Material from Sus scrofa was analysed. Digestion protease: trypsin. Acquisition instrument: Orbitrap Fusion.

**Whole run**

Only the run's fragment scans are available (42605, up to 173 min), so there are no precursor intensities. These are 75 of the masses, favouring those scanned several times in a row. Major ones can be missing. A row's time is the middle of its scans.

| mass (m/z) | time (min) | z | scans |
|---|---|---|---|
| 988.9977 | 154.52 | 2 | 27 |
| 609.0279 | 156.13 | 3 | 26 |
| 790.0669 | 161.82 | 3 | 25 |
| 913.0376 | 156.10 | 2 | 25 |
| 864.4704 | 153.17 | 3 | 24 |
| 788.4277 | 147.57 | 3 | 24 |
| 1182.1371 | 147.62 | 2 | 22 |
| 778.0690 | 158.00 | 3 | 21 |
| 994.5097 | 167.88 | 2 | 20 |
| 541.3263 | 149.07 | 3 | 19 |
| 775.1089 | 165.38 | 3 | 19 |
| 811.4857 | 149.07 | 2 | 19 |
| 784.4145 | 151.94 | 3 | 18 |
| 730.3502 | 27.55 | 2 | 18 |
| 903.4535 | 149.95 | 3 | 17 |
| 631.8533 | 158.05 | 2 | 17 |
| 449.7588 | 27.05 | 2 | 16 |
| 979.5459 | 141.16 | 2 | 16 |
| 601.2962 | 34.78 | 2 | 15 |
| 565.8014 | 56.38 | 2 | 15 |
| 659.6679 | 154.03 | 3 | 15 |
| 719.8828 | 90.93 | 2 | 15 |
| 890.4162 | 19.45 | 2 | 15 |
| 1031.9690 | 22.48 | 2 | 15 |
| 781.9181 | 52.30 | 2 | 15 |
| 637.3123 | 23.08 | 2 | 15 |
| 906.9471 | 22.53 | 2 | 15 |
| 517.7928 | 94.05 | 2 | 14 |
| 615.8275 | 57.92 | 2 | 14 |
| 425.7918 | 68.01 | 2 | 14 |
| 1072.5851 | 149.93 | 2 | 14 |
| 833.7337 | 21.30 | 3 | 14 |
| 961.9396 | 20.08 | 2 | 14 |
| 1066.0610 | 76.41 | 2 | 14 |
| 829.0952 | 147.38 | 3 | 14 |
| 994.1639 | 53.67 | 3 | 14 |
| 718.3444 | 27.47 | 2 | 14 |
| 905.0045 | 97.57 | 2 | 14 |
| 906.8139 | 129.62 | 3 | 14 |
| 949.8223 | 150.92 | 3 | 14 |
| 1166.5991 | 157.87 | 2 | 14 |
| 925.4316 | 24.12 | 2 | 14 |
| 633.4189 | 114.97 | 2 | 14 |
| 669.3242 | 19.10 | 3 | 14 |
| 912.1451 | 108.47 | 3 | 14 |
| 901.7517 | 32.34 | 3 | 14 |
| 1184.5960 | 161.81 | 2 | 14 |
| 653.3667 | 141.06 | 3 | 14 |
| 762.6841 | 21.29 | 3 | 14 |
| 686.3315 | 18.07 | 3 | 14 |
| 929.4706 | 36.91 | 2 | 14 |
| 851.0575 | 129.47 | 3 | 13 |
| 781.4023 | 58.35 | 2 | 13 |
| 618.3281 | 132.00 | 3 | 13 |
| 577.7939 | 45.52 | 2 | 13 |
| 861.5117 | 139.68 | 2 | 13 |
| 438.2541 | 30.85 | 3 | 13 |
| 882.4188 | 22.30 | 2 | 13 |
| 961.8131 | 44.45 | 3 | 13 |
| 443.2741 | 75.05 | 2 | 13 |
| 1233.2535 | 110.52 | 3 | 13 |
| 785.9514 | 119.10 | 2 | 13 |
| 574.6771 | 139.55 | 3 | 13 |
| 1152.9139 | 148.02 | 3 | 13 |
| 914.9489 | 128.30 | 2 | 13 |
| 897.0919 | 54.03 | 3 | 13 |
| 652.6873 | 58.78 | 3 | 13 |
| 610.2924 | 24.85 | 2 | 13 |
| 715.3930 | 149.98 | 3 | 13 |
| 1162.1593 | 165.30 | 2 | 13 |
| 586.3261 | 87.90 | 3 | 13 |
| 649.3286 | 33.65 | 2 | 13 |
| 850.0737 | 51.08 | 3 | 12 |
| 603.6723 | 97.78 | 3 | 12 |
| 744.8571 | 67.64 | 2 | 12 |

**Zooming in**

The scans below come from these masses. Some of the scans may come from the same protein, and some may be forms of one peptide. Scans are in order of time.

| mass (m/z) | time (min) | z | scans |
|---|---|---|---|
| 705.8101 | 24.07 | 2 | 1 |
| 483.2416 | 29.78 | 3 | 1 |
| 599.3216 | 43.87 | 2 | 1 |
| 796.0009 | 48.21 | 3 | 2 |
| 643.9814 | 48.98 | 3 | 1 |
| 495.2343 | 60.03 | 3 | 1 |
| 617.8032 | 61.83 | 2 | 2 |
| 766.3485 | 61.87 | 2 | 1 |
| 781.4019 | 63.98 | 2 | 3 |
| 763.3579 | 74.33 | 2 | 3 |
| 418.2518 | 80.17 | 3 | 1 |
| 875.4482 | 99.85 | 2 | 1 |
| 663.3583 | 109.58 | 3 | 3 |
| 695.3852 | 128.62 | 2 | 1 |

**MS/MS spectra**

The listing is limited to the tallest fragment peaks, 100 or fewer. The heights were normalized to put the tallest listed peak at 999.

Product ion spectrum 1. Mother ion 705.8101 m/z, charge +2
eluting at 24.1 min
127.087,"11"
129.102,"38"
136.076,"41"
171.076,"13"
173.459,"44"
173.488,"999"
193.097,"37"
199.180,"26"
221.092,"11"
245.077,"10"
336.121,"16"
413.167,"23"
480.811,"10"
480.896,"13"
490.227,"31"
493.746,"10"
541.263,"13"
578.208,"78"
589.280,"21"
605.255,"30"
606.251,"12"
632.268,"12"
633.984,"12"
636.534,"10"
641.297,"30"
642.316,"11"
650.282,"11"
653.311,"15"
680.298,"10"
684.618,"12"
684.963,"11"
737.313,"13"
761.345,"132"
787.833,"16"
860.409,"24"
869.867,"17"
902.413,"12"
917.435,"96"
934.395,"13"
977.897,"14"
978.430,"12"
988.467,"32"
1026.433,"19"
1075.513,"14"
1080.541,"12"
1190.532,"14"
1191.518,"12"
Best candidate: GYDSAGVGVDGGNDK
How sure: 99%
Runners-up: nothing close
Source protein: Glutamine--fructose-6-phosphate aminotransferase [isomerizing] 1 (GFPT1, A0A8D0SAU1)
Fragment annotation: 490.227 [y5]; 605.255 [y6]; 761.345 [y8]; 860.409 [y9]; 917.435 [y10]; 988.467 [y11]; 1075.513 [y12]; 1190.532 [y13]; 221.092 [b2]; 336.121 [b3]; 650.282 [b7]; 978.430 [b11]; 129.102 [y1-H2O]; 632.268 [b7-H2O]; 193.097 [a2]; 136.076 [imm. Y]

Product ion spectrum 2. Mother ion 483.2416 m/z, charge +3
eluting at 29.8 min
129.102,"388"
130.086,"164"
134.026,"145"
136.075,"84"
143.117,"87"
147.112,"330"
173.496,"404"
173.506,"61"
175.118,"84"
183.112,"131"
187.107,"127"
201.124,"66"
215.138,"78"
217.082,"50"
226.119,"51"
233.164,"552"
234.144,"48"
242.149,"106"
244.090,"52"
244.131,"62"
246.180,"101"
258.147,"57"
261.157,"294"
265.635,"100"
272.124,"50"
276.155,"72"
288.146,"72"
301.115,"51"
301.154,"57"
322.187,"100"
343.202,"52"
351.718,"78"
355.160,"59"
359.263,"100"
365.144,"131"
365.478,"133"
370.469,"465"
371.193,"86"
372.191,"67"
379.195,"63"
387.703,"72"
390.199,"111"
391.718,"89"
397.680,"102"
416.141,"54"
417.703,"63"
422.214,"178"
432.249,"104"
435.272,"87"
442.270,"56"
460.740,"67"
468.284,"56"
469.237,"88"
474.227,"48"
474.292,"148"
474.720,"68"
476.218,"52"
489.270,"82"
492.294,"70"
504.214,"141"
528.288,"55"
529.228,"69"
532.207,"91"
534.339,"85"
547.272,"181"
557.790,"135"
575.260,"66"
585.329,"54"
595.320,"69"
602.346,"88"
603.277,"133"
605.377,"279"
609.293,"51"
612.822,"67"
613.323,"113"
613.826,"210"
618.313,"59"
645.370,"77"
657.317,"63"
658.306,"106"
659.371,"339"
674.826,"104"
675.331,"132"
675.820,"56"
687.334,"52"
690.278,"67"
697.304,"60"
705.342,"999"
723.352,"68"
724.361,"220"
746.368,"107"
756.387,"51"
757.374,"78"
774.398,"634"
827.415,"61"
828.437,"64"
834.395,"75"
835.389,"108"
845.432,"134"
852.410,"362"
Best candidate: VKDVC[Carboxymethyl]AN[Deamidated]GQDLVK
How sure: 99%
Runners-up: nothing close
Source protein: Spectrin alpha chain, non-erythrocytic 1 (SPTAN1, A0A8D1ZZX4)
Fragment annotation: 147.112 [y1]; 246.180 [y2]; 359.263 [y3]; 474.292 [y4]; 602.346 [y5]; 659.371 [y6]; 774.398 [y7]; 387.703 [y7(2+)]; 845.432 [y8]; 674.826 [y12(2+)]; 343.202 [b3]; 442.270 [b4]; 603.277 [b5]; 129.102 [y1-H2O]; 130.086 [y1-NH3]; 585.329 [y5-NH3]; 756.387 [y7-H2O]; 757.374 [y7-NH3]; 379.195 [y7-NH3(2+)]; 827.415 [y8-H2O]; 724.361 [prec(2+)]; 244.090 [internal-AN[Deamidated]G]; 301.115 [internal-N[Deamidated]GQ]; 416.141 [internal-N[Deamidated]GQD]; 504.214 [internal-KDVC[Carboxymethyl]]; 675.331 [y12(2+) M+1]

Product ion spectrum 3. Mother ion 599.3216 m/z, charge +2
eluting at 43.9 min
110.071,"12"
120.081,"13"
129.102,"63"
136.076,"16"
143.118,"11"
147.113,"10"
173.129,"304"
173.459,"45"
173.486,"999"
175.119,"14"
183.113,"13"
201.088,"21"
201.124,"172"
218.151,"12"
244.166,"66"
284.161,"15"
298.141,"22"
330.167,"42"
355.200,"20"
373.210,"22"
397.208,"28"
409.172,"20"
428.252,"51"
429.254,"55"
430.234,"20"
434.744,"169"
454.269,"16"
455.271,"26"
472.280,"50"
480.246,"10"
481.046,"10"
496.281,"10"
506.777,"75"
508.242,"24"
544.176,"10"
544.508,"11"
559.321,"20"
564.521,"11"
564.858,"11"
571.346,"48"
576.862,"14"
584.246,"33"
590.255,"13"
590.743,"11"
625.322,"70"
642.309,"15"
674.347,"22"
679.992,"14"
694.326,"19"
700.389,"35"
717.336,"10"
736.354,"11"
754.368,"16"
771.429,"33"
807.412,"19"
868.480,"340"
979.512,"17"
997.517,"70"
Best candidate: SLEPAEVVEPK
How sure: 99%
Runners-up: nothing close
Source protein: Trans-Golgi network integral membrane protein 2 (A0A4X1W0D8)
Fragment annotation: 147.113 [y1]; 244.166 [y2]; 373.210 [y3]; 472.280 [y4]; 571.346 [y5]; 700.389 [y6]; 771.429 [y7]; 868.480 [y8]; 434.744 [y8(2+)]; 997.517 [y9]; 201.124 [b2]; 330.167 [b3]; 129.102 [y1-H2O]; 355.200 [y3-H2O]; 454.269 [y4-H2O]; 979.512 [y9-H2O]; 183.113 [b2-H2O]; 480.246 [b5-H2O]; 173.129 [a2]; 201.088 [internal-AE]; 298.141 [internal-EPA]; 397.208 [internal-PAEV]; 496.281 [internal-PAEVV]; 625.322 [internal-PAEVVE]

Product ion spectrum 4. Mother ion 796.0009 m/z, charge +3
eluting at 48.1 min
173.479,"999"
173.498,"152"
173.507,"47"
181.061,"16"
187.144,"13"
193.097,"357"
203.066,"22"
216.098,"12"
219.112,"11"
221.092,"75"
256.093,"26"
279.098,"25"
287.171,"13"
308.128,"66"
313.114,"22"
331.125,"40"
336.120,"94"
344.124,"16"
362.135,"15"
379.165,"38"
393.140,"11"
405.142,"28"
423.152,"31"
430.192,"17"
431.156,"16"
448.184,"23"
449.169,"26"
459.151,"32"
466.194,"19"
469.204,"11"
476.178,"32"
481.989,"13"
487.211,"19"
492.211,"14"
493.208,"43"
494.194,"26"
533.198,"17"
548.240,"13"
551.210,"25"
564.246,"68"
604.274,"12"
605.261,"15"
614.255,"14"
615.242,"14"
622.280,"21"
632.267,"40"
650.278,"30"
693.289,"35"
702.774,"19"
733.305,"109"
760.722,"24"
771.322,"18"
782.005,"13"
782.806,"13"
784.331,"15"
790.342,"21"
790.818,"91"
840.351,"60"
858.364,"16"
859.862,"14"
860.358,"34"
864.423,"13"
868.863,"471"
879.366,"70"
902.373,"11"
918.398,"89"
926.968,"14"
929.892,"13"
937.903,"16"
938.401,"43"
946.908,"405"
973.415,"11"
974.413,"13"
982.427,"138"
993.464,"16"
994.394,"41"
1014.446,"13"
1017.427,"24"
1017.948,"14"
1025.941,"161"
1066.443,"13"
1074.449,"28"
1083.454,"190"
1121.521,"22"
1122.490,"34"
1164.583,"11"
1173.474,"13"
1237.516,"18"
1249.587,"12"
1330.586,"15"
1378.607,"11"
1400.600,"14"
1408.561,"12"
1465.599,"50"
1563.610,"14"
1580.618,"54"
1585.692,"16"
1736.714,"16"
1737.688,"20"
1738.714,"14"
Against scan 1, the neutral mass is about 975.38 Da heavier. The peaks in common include that scan's b2, b3 and b7. Shifted by that mass: scan 1's y5 to 1465.599 (y13 here), y6 to 1580.618 (y14 here), y8 to 1736.714 (y16 here).
Best candidate: GYDSAGVGVDGGNDKDWEANAC[Carboxymethyl]K
How sure: 99%
Runners-up: nothing close
Source protein: Glutamine--fructose-6-phosphate aminotransferase [isomerizing] 1 (GFPT1, A0A8D0SAU1)
Fragment annotation: 308.128 [y2]; 379.165 [y3]; 493.208 [y4]; 564.246 [y5]; 693.289 [y6]; 879.366 [y7]; 994.394 [y8]; 1122.490 [y9]; 1237.516 [y10]; 1465.599 [y13]; 733.305 [y13(2+)]; 1580.618 [y14]; 790.818 [y14(2+)]; 840.351 [y15(2+)]; 1736.714 [y16]; 868.863 [y16(2+)]; 918.398 [y17(2+)]; 946.908 [y18(2+)]; 982.427 [y19(2+)]; 1025.941 [y20(2+)]; 1083.454 [y21(2+)]; 221.092 [b2]; 336.120 [b3]; 423.152 [b4]; 494.194 [b5]; 551.210 [b6]; 650.278 [b7]; 362.135 [y3-NH3]; 1563.610 [y14-NH3]; 859.862 [y16-H2O(2+)]; 860.358 [y16-NH3(2+)]; 937.903 [y18-H2O(2+)]; 973.415 [y19-H2O(2+)]; 1074.449 [y21-H2O(2+)]; 405.142 [b4-H2O]; 476.178 [b5-H2O]; 533.198 [b6-H2O]; 632.267 [b7-H2O]; 1017.427 [b12-H2O]; 938.401 [b19-H2O(2+)]; 193.097 [a2]; 466.194 [a5]; 622.280 [a7]; 203.066 [internal-DS]; 216.098 [internal-SAG]; 279.098 [internal-YD]; 331.125 [internal-DSAG]; 431.156 [internal-DWE]

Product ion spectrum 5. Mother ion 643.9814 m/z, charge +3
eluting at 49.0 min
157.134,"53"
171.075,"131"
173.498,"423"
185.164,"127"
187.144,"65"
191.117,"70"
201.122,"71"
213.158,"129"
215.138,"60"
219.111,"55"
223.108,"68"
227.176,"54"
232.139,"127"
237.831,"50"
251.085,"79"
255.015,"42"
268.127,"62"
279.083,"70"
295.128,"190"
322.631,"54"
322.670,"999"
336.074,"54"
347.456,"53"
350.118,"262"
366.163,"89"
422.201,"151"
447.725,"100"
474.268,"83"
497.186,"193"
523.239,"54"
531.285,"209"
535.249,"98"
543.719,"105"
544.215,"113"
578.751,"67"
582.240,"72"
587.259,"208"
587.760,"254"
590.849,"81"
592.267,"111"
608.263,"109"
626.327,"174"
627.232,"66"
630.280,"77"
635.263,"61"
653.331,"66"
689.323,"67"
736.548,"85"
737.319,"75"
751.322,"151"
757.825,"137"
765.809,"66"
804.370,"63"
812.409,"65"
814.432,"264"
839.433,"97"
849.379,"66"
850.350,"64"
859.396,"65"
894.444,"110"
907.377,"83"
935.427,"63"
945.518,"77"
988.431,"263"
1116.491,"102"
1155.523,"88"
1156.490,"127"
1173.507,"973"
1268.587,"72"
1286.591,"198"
Best candidate: GPP[Oxidation]GPP[Oxidation]GPP[Oxidation]GEQGLP[Oxidation]GLEGR
How sure: 35%
Runners-up: GP[Oxidation]PGPP[Oxidation]GPP[Oxidation]GEQGLP[Oxidation]GLEGR (25%)
Same sequence; the site is what is uncertain.
Source protein: Collagen type V alpha 3 chain (COL5A3, A0A8D1M359), if the peptide is right
Fragment annotation (top candidate): 232.139 [y2]; 474.268 [y4]; 531.285 [y5]; 322.670 [y6(2+)]; 814.432 [y8]; 268.127 [b3]; 422.201 [b5]; 535.249 [b6]; 592.267 [b7]; 689.323 [b8]; 859.396 [b10]; 988.431 [b11]; 1116.491 [b12]; 1173.507 [b13]; 1286.591 [b14]; 626.327 [y6-H2O]; 1156.490 [b13-NH3]; 1268.587 [b14-H2O]; 171.075 [internal-P[Oxidation]G]

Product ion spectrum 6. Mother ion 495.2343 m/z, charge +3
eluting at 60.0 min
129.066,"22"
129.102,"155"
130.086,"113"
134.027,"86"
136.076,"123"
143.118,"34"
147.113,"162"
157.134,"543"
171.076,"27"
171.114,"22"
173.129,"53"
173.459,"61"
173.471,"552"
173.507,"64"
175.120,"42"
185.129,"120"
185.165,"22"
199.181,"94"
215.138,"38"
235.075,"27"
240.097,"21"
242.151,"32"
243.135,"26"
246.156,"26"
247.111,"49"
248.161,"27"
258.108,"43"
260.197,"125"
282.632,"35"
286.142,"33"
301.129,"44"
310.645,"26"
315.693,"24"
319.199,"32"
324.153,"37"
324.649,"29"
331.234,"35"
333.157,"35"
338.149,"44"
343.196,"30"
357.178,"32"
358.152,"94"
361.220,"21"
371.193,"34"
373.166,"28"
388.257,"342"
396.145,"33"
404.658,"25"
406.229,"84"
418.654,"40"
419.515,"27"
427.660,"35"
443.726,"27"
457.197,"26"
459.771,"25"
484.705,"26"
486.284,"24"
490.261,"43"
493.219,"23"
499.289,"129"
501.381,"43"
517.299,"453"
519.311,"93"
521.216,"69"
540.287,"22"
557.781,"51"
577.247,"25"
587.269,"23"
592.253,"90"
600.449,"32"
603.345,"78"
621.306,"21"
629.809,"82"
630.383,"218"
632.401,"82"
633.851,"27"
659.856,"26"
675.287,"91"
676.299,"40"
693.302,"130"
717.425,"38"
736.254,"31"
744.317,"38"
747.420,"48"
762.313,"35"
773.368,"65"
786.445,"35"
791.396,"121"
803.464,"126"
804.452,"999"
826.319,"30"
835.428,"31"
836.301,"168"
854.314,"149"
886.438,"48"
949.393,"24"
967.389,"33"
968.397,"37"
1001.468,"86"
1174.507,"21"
Best candidate: GYHYATC[Carboxymethyl]LEGALK
How sure: 99%
Runners-up: nothing close
Source protein: Glutamine--fructose-6-phosphate aminotransferase [isomerizing] 1 (GFPT1, A0A8D0SAU1)
Fragment annotation: 147.113 [y1]; 260.197 [y2]; 331.234 [y3]; 388.257 [y4]; 517.299 [y5]; 630.383 [y6]; 315.693 [y6(2+)]; 791.396 [y7]; 358.152 [b3]; 521.216 [b4]; 592.253 [b5]; 693.302 [b6]; 854.314 [b7]; 427.660 [b7(2+)]; 967.389 [b8]; 129.102 [y1-H2O]; 130.086 [y1-NH3]; 499.289 [y5-H2O]; 675.287 [b6-H2O]; 338.149 [b6-H2O(2+)]; 836.301 [b7-H2O]; 418.654 [b7-H2O(2+)]; 949.393 [b8-H2O]; 493.219 [a4]; 826.319 [a7]; 240.097 [internal-EGA-H2O]; 258.108 [internal-EGA]; 371.193 [internal-LEGA]; 136.076 [imm. Y]; 968.397 [b8 M+1]
Apparently also in the isolation window: ALGDLISATK (2+, m/z 494.79): 185.129 [b2]; 242.151 [b3]; 248.161 [y2]; 319.199 [y3]; 357.178 [b4]; 406.229 [y4]; 519.311 [y5]; 632.401 [y6]; 804.452 [y8]

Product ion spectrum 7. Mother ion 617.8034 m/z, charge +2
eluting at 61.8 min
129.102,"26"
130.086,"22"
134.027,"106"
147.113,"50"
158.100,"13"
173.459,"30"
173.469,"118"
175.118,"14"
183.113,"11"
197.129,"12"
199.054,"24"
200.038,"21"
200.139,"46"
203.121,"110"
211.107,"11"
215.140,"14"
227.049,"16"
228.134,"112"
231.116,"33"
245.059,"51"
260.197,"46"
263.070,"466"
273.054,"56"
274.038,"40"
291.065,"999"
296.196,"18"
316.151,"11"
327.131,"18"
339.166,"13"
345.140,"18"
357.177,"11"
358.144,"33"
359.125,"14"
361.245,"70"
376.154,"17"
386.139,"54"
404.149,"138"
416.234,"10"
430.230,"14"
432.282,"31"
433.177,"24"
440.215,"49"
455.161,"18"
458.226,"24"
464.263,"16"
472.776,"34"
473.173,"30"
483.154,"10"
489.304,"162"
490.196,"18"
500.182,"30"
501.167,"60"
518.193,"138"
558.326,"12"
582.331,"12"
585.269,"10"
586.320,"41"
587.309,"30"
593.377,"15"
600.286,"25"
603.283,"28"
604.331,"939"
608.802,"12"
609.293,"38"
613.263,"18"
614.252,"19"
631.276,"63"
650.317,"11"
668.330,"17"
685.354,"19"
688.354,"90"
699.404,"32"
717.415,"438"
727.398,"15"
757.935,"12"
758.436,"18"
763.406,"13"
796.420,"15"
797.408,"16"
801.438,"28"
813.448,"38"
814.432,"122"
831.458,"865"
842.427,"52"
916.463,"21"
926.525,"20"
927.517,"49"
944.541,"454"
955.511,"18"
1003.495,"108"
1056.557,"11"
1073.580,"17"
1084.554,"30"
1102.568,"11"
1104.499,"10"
Best candidate: C[Carboxymethyl]ELNSAPTTLK
How sure: 75%
Runners-up: nothing close
Fragment annotation: 147.113 [y1]; 260.197 [y2]; 361.245 [y3]; 717.415 [y7]; 831.458 [y8]; 416.234 [y8(2+)]; 944.541 [y9]; 472.776 [y9(2+)]; 1073.580 [y10]; 291.065 [b2]; 404.149 [b3]; 518.193 [b4]; 129.102 [y1-H2O]; 130.086 [y1-NH3]; 699.404 [y7-H2O]; 813.448 [y8-H2O]; 814.432 [y8-NH3]; 926.525 [y9-H2O]; 927.517 [y9-NH3]; 464.263 [y9-NH3(2+)]; 1056.557 [y10-NH3]; 273.054 [b2-H2O]; 386.139 [b3-H2O]; 500.182 [b4-H2O]; 501.167 [b4-NH3]; 134.027 [a1]; 263.070 [a2]; 376.154 [a3]; 490.196 [a4]; 608.802 [prec-H2O(2+)]; 609.293 [prec-NH3(2+)]; 197.129 [internal-TL-H2O]; 200.139 [internal-LN-CO]; 215.140 [internal-TL]; 228.134 [internal-LN]; 339.166 [internal-ELN-H2O]; 357.177 [internal-ELN]

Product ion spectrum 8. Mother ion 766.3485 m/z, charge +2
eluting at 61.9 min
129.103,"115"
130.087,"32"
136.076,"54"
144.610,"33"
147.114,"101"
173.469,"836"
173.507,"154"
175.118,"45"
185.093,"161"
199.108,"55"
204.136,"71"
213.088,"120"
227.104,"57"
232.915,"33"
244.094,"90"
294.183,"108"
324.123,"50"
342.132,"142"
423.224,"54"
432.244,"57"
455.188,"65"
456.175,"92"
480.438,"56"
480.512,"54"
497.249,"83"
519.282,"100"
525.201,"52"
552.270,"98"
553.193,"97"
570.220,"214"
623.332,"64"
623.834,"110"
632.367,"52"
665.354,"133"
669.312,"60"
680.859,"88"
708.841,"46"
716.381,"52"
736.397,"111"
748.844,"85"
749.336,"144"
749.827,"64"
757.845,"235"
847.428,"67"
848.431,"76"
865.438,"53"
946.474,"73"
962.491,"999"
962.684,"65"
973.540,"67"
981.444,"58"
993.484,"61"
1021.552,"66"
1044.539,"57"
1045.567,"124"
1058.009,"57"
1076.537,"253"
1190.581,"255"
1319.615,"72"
Best candidate: DPENNPEALEEFK
How sure: 99%
Runners-up: nothing close
Source protein: Lipocalin-1 (LCN1, P53715)
Fragment annotation: 147.114 [y1]; 294.183 [y2]; 423.224 [y3]; 552.270 [y4]; 665.354 [y5]; 736.397 [y6]; 865.438 [y7]; 962.491 [y8]; 1076.537 [y9]; 1190.581 [y10]; 1319.615 [y11]; 708.841 [y12(2+)]; 213.088 [b2]; 342.132 [b3]; 456.175 [b4]; 570.220 [b5]; 129.103 [y1-H2O]; 130.087 [y1-NH3]; 847.428 [y7-H2O]; 324.123 [b3-H2O]; 553.193 [b5-NH3]; 185.093 [a2]; 757.845 [prec-NH3(2+)]; 199.108 [internal-PE-CO]; 227.104 [internal-PE]; 244.094 [internal-EN]; 669.312 [internal-PEALEE]

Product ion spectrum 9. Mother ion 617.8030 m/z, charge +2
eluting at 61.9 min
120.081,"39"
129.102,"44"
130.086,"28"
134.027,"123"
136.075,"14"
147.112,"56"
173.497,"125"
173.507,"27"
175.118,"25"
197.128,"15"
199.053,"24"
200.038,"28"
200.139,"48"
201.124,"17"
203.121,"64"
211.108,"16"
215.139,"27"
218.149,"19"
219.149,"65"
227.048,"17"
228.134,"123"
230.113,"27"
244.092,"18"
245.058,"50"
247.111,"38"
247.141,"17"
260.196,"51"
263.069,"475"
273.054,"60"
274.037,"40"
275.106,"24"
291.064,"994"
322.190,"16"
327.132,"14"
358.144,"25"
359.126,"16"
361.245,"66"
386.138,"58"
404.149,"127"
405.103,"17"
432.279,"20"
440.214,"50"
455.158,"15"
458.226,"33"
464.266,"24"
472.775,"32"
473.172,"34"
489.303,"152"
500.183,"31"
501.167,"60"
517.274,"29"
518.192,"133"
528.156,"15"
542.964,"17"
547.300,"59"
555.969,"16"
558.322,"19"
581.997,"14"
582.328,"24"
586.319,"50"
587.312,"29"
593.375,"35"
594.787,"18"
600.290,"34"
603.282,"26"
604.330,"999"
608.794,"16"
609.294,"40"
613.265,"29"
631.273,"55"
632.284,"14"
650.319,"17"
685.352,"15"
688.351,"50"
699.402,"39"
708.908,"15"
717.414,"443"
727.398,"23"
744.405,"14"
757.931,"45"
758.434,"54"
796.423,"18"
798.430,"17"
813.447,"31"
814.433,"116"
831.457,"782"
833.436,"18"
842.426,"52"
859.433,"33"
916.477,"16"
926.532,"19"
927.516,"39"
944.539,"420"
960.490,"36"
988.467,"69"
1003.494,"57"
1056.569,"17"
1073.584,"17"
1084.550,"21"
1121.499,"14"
Best candidate: C[Carboxymethyl]ENLSAPTTLK
How sure: 99%
Runners-up: nothing close
Source protein: Huntingtin (A0A8D0NRM4)
Fragment annotation: 147.112 [y1]; 260.196 [y2]; 361.245 [y3]; 717.414 [y7]; 944.539 [y9]; 472.775 [y9(2+)]; 1073.584 [y10]; 291.064 [b2]; 405.103 [b3]; 518.192 [b4]; 129.102 [y1-H2O]; 130.086 [y1-NH3]; 699.402 [y7-H2O]; 926.532 [y9-H2O]; 927.516 [y9-NH3]; 273.054 [b2-H2O]; 500.183 [b4-H2O]; 501.167 [b4-NH3]; 134.027 [a1]; 263.069 [a2]; 608.794 [prec-H2O(2+)]; 609.294 [prec-NH3(2+)]; 197.128 [internal-TL-H2O]; 200.139 [internal-NL-CO]; 201.124 [internal-LS]; 215.139 [internal-TL]; 228.134 [internal-NL]; 244.092 [internal-EN]

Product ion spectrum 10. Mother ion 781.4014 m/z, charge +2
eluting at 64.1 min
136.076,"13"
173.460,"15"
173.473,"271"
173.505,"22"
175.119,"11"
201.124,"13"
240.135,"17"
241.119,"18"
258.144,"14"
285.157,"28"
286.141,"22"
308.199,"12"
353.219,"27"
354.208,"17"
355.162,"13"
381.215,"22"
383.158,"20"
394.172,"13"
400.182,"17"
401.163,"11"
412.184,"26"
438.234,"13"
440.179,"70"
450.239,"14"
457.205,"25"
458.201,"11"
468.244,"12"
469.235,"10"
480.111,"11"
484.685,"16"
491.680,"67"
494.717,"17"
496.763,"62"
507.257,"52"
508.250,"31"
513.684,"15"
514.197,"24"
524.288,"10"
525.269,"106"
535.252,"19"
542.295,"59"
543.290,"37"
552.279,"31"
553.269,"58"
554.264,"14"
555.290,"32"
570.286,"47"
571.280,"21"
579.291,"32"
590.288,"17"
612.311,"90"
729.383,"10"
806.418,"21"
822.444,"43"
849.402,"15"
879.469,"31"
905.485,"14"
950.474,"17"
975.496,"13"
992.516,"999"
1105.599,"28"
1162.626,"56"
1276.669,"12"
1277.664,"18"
Best candidate: no confident match

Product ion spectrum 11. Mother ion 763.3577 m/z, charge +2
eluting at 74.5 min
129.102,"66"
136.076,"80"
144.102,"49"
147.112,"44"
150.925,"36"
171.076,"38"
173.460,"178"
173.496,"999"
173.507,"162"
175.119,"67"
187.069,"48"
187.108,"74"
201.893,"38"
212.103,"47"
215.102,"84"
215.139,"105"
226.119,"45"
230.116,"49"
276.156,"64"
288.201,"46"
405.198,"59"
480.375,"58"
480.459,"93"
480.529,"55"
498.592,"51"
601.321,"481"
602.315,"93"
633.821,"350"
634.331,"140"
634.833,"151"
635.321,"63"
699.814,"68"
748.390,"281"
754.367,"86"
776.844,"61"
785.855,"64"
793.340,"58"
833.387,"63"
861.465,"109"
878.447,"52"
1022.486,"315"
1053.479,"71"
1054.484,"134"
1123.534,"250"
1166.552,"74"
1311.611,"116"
Best candidate: VDSTTC[Carboxymethyl]LFPVEEK
How sure: 99%
Runners-up: nothing close
Source protein: Glutamine--fructose-6-phosphate aminotransferase [isomerizing] 1 (GFPT1, A0A8D0SAU1)
Fragment annotation: 147.112 [y1]; 276.156 [y2]; 405.198 [y3]; 601.321 [y5]; 748.390 [y6]; 861.465 [y7]; 1022.486 [y8]; 1123.534 [y9]; 1311.611 [y11]; 215.102 [b2]; 129.102 [y1-H2O]; 187.108 [a2]

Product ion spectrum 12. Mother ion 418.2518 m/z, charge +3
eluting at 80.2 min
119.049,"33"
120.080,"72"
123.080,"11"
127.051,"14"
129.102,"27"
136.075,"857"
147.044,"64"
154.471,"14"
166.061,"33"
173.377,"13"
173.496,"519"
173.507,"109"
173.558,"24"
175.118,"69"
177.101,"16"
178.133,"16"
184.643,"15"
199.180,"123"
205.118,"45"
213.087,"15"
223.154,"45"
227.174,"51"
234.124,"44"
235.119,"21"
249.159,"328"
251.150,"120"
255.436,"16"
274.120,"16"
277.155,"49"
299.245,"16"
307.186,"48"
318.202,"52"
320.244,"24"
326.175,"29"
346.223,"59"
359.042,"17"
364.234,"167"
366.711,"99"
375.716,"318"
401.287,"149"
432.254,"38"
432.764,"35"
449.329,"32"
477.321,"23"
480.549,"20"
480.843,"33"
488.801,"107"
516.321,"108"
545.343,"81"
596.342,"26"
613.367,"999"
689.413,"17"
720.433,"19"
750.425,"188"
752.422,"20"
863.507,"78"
Best candidate: YLLLHPDLLR
How sure: 99%
Runners-up: nothing close
Source protein: alpha-N-acetylgalactosaminide alpha-2,6-sialyltransferase (A0A4X1USP3)
Fragment annotation: 175.118 [y1]; 401.287 [y3]; 613.367 [y5]; 307.186 [y5(2+)]; 750.425 [y6]; 375.716 [y6(2+)]; 863.507 [y7]; 432.254 [y7(2+)]; 488.801 [y8(2+)]; 545.343 [y9(2+)]; 277.155 [b2]; 596.342 [y5-NH3]; 366.711 [y6-H2O(2+)]; 249.159 [a2]; 199.180 [internal-LL-CO]; 213.087 [internal-PD]; 223.154 [internal-LH-CO]; 227.174 [internal-LL]; 235.119 [internal-HP]; 251.150 [internal-LH]; 364.234 [internal-LLH]; 477.321 [internal-LLLH]; 136.075 [imm. Y]

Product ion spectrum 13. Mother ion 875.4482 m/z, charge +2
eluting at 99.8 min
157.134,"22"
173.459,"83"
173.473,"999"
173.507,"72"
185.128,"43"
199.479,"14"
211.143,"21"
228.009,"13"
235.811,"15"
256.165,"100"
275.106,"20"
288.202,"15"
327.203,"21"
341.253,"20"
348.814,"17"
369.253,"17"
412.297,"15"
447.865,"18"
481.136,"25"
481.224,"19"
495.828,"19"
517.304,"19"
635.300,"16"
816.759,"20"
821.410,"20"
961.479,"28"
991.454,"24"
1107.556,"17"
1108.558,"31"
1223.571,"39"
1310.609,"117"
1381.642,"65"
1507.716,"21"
Best candidate: LAALASDFSEDILQEK
How sure: 99%
Runners-up: nothing close
Source protein: Nuclear pore complex protein Nup133 (NUP133, A0A5G2QBV2)
Fragment annotation: 517.304 [y4]; 961.479 [y8]; 1108.558 [y9]; 1223.571 [y10]; 1310.609 [y11]; 1381.642 [y12]; 185.128 [b2]; 256.165 [b3]; 369.253 [b4]; 157.134 [a2]; 341.253 [a4]; 327.203 [internal-AALA]

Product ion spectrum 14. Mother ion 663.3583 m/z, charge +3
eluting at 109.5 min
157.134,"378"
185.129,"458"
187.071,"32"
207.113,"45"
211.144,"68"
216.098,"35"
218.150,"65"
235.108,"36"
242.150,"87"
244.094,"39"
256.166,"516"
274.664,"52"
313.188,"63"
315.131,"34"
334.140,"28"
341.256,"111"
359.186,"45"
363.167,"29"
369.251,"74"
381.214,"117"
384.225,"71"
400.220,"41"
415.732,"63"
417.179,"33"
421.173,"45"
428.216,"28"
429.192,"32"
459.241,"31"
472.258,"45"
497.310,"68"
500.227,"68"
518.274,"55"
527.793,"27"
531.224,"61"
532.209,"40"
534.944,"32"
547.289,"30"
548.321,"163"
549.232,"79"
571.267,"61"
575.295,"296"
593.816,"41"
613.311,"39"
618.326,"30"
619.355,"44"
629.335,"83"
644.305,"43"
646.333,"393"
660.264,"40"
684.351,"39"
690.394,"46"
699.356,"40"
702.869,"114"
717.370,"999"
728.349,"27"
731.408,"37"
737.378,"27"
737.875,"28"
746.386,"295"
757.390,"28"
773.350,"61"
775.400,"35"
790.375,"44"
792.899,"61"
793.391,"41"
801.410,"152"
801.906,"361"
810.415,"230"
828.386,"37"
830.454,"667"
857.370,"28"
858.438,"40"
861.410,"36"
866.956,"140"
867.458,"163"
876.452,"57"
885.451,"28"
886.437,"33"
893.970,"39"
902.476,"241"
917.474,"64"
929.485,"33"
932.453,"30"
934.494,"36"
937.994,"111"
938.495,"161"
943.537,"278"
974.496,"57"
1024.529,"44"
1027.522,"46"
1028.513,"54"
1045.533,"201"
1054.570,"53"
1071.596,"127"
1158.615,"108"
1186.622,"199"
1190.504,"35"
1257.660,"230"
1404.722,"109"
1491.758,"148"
Best candidate: IAALQSFADQLIAAGHYAK
How sure: 99%
Runners-up: nothing close
Source protein: Spectrin alpha chain, non-erythrocytic 1 (SPTAN1, A0A8D1ZZX4)
Fragment annotation: 218.150 [y2]; 381.214 [y3]; 518.274 [y4]; 575.295 [y5]; 646.333 [y6]; 717.370 [y7]; 359.186 [y7(2+)]; 830.454 [y8]; 415.732 [y8(2+)]; 943.537 [y9]; 1071.596 [y10]; 1186.622 [y11]; 593.816 [y11(2+)]; 1257.660 [y12]; 629.335 [y12(2+)]; 1404.722 [y13]; 702.869 [y13(2+)]; 1491.758 [y14]; 746.386 [y14(2+)]; 810.415 [y15(2+)]; 866.956 [y16(2+)]; 902.476 [y17(2+)]; 937.994 [y18(2+)]; 185.129 [b2]; 256.166 [b3]; 369.251 [b4]; 497.310 [b5]; 731.408 [b7]; 917.474 [b9]; 1045.533 [b10]; 1158.615 [b11]; 1054.570 [y10-NH3]; 527.793 [y10-NH3(2+)]; 737.378 [y14-H2O(2+)]; 737.875 [y14-NH3(2+)]; 801.410 [y15-H2O(2+)]; 801.906 [y15-NH3(2+)]; 858.438 [y16-NH3(2+)]; 893.970 [y17-NH3(2+)]; 929.485 [y18-NH3(2+)]; 1027.522 [b10-H2O]; 1028.513 [b10-NH3]; 157.134 [a2]; 341.256 [a4]; 187.071 [internal-AD]; 207.113 [internal-SF-CO]; 216.098 [internal-QS]; 235.108 [internal-SF]; 242.150 [internal-LQ]; 244.094 [internal-DQ]; 313.188 [internal-ALQ]; 315.131 [internal-ADQ]; 334.140 [internal-FAD]; 363.167 [internal-QSF]; 384.225 [internal-AALQ]; 400.220 [internal-ALQS]; 421.173 [internal-SFAD]; 428.216 [internal-ADQL]; 429.192 [internal-AGHY]; 867.458 [y16(2+) M+1]; 938.495 [y18(2+) M+1]

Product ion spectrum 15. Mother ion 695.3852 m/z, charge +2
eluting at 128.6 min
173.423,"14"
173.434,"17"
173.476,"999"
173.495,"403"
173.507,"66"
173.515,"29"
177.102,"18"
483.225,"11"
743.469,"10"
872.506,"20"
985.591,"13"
Best candidate: GFEALEALEVALK
How sure: 90%
Runners-up: nothing close
Source protein: Poly [ADP-ribose] polymerase (A0A8D1M8K1)
Fragment annotation: 743.469 [y7]; 872.506 [y8]; 985.591 [y9]; 177.102 [a2]

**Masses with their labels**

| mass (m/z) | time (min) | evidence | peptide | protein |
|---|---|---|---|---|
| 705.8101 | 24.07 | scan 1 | GYDSAGVGVDGGNDK | GFPT1 |
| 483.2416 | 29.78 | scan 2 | VKDVC[Carboxymethyl]AN[Deamidated]GQDLVK | SPTAN1 |
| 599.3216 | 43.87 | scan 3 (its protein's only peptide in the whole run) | SLEPAEVVEPK | Trans-Golgi network integral membrane protein 2 (A0A4X1W0D8) (rests on one peptide) |
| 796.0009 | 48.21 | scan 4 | GYDSAGVGVDGGNDKDWEANAC[Carboxymethyl]K | GFPT1 |
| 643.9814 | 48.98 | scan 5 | GPP[Oxidation]GPP[Oxidation]GPP[Oxidation]GEQGLP[Oxidation]GLEGR (only a guess) | COL5A3, if the peptide is right |
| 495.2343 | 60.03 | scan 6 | GYHYATC[Carboxymethyl]LEGALK | GFPT1 |
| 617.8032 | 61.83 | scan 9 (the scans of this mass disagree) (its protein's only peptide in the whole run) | C[Carboxymethyl]ENLSAPTTLK | Huntingtin (A0A8D0NRM4) (rests on one peptide) |
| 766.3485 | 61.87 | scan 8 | DPENNPEALEEFK | LCN1 |
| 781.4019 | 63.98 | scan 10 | unlabelled | - |
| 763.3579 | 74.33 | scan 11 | VDSTTC[Carboxymethyl]LFPVEEK | GFPT1 |
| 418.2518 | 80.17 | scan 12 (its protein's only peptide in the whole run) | YLLLHPDLLR | alpha-N-acetylgalactosaminide alpha-2,6-sialyltransferase (A0A4X1USP3) (rests on one peptide) |
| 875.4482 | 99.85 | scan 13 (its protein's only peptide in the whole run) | LAALASDFSEDILQEK | NUP133 (rests on one peptide) |
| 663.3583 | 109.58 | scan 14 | IAALQSFADQLIAAGHYAK | SPTAN1 |
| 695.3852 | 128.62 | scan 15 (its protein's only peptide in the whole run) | GFEALEALEVALK | Poly [ADP-ribose] polymerase (A0A8D1M8K1) (rests on one peptide) |

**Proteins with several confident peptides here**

- Scans 1, 4, 6 and 11: 4 peptides of Glutamine--fructose-6-phosphate aminotransferase [isomerizing] 1 (GFPT1, A0A8D0SAU1). These scans cover residues 34-56, 259-271 and 564-576 of its 704 residues.
- Scans 2 and 14: 2 peptides of Spectrin alpha chain, non-erythrocytic 1 (SPTAN1, A0A8D1ZZX4). These scans cover residues 1513-1531 and 1943-1955 of its 2510 residues.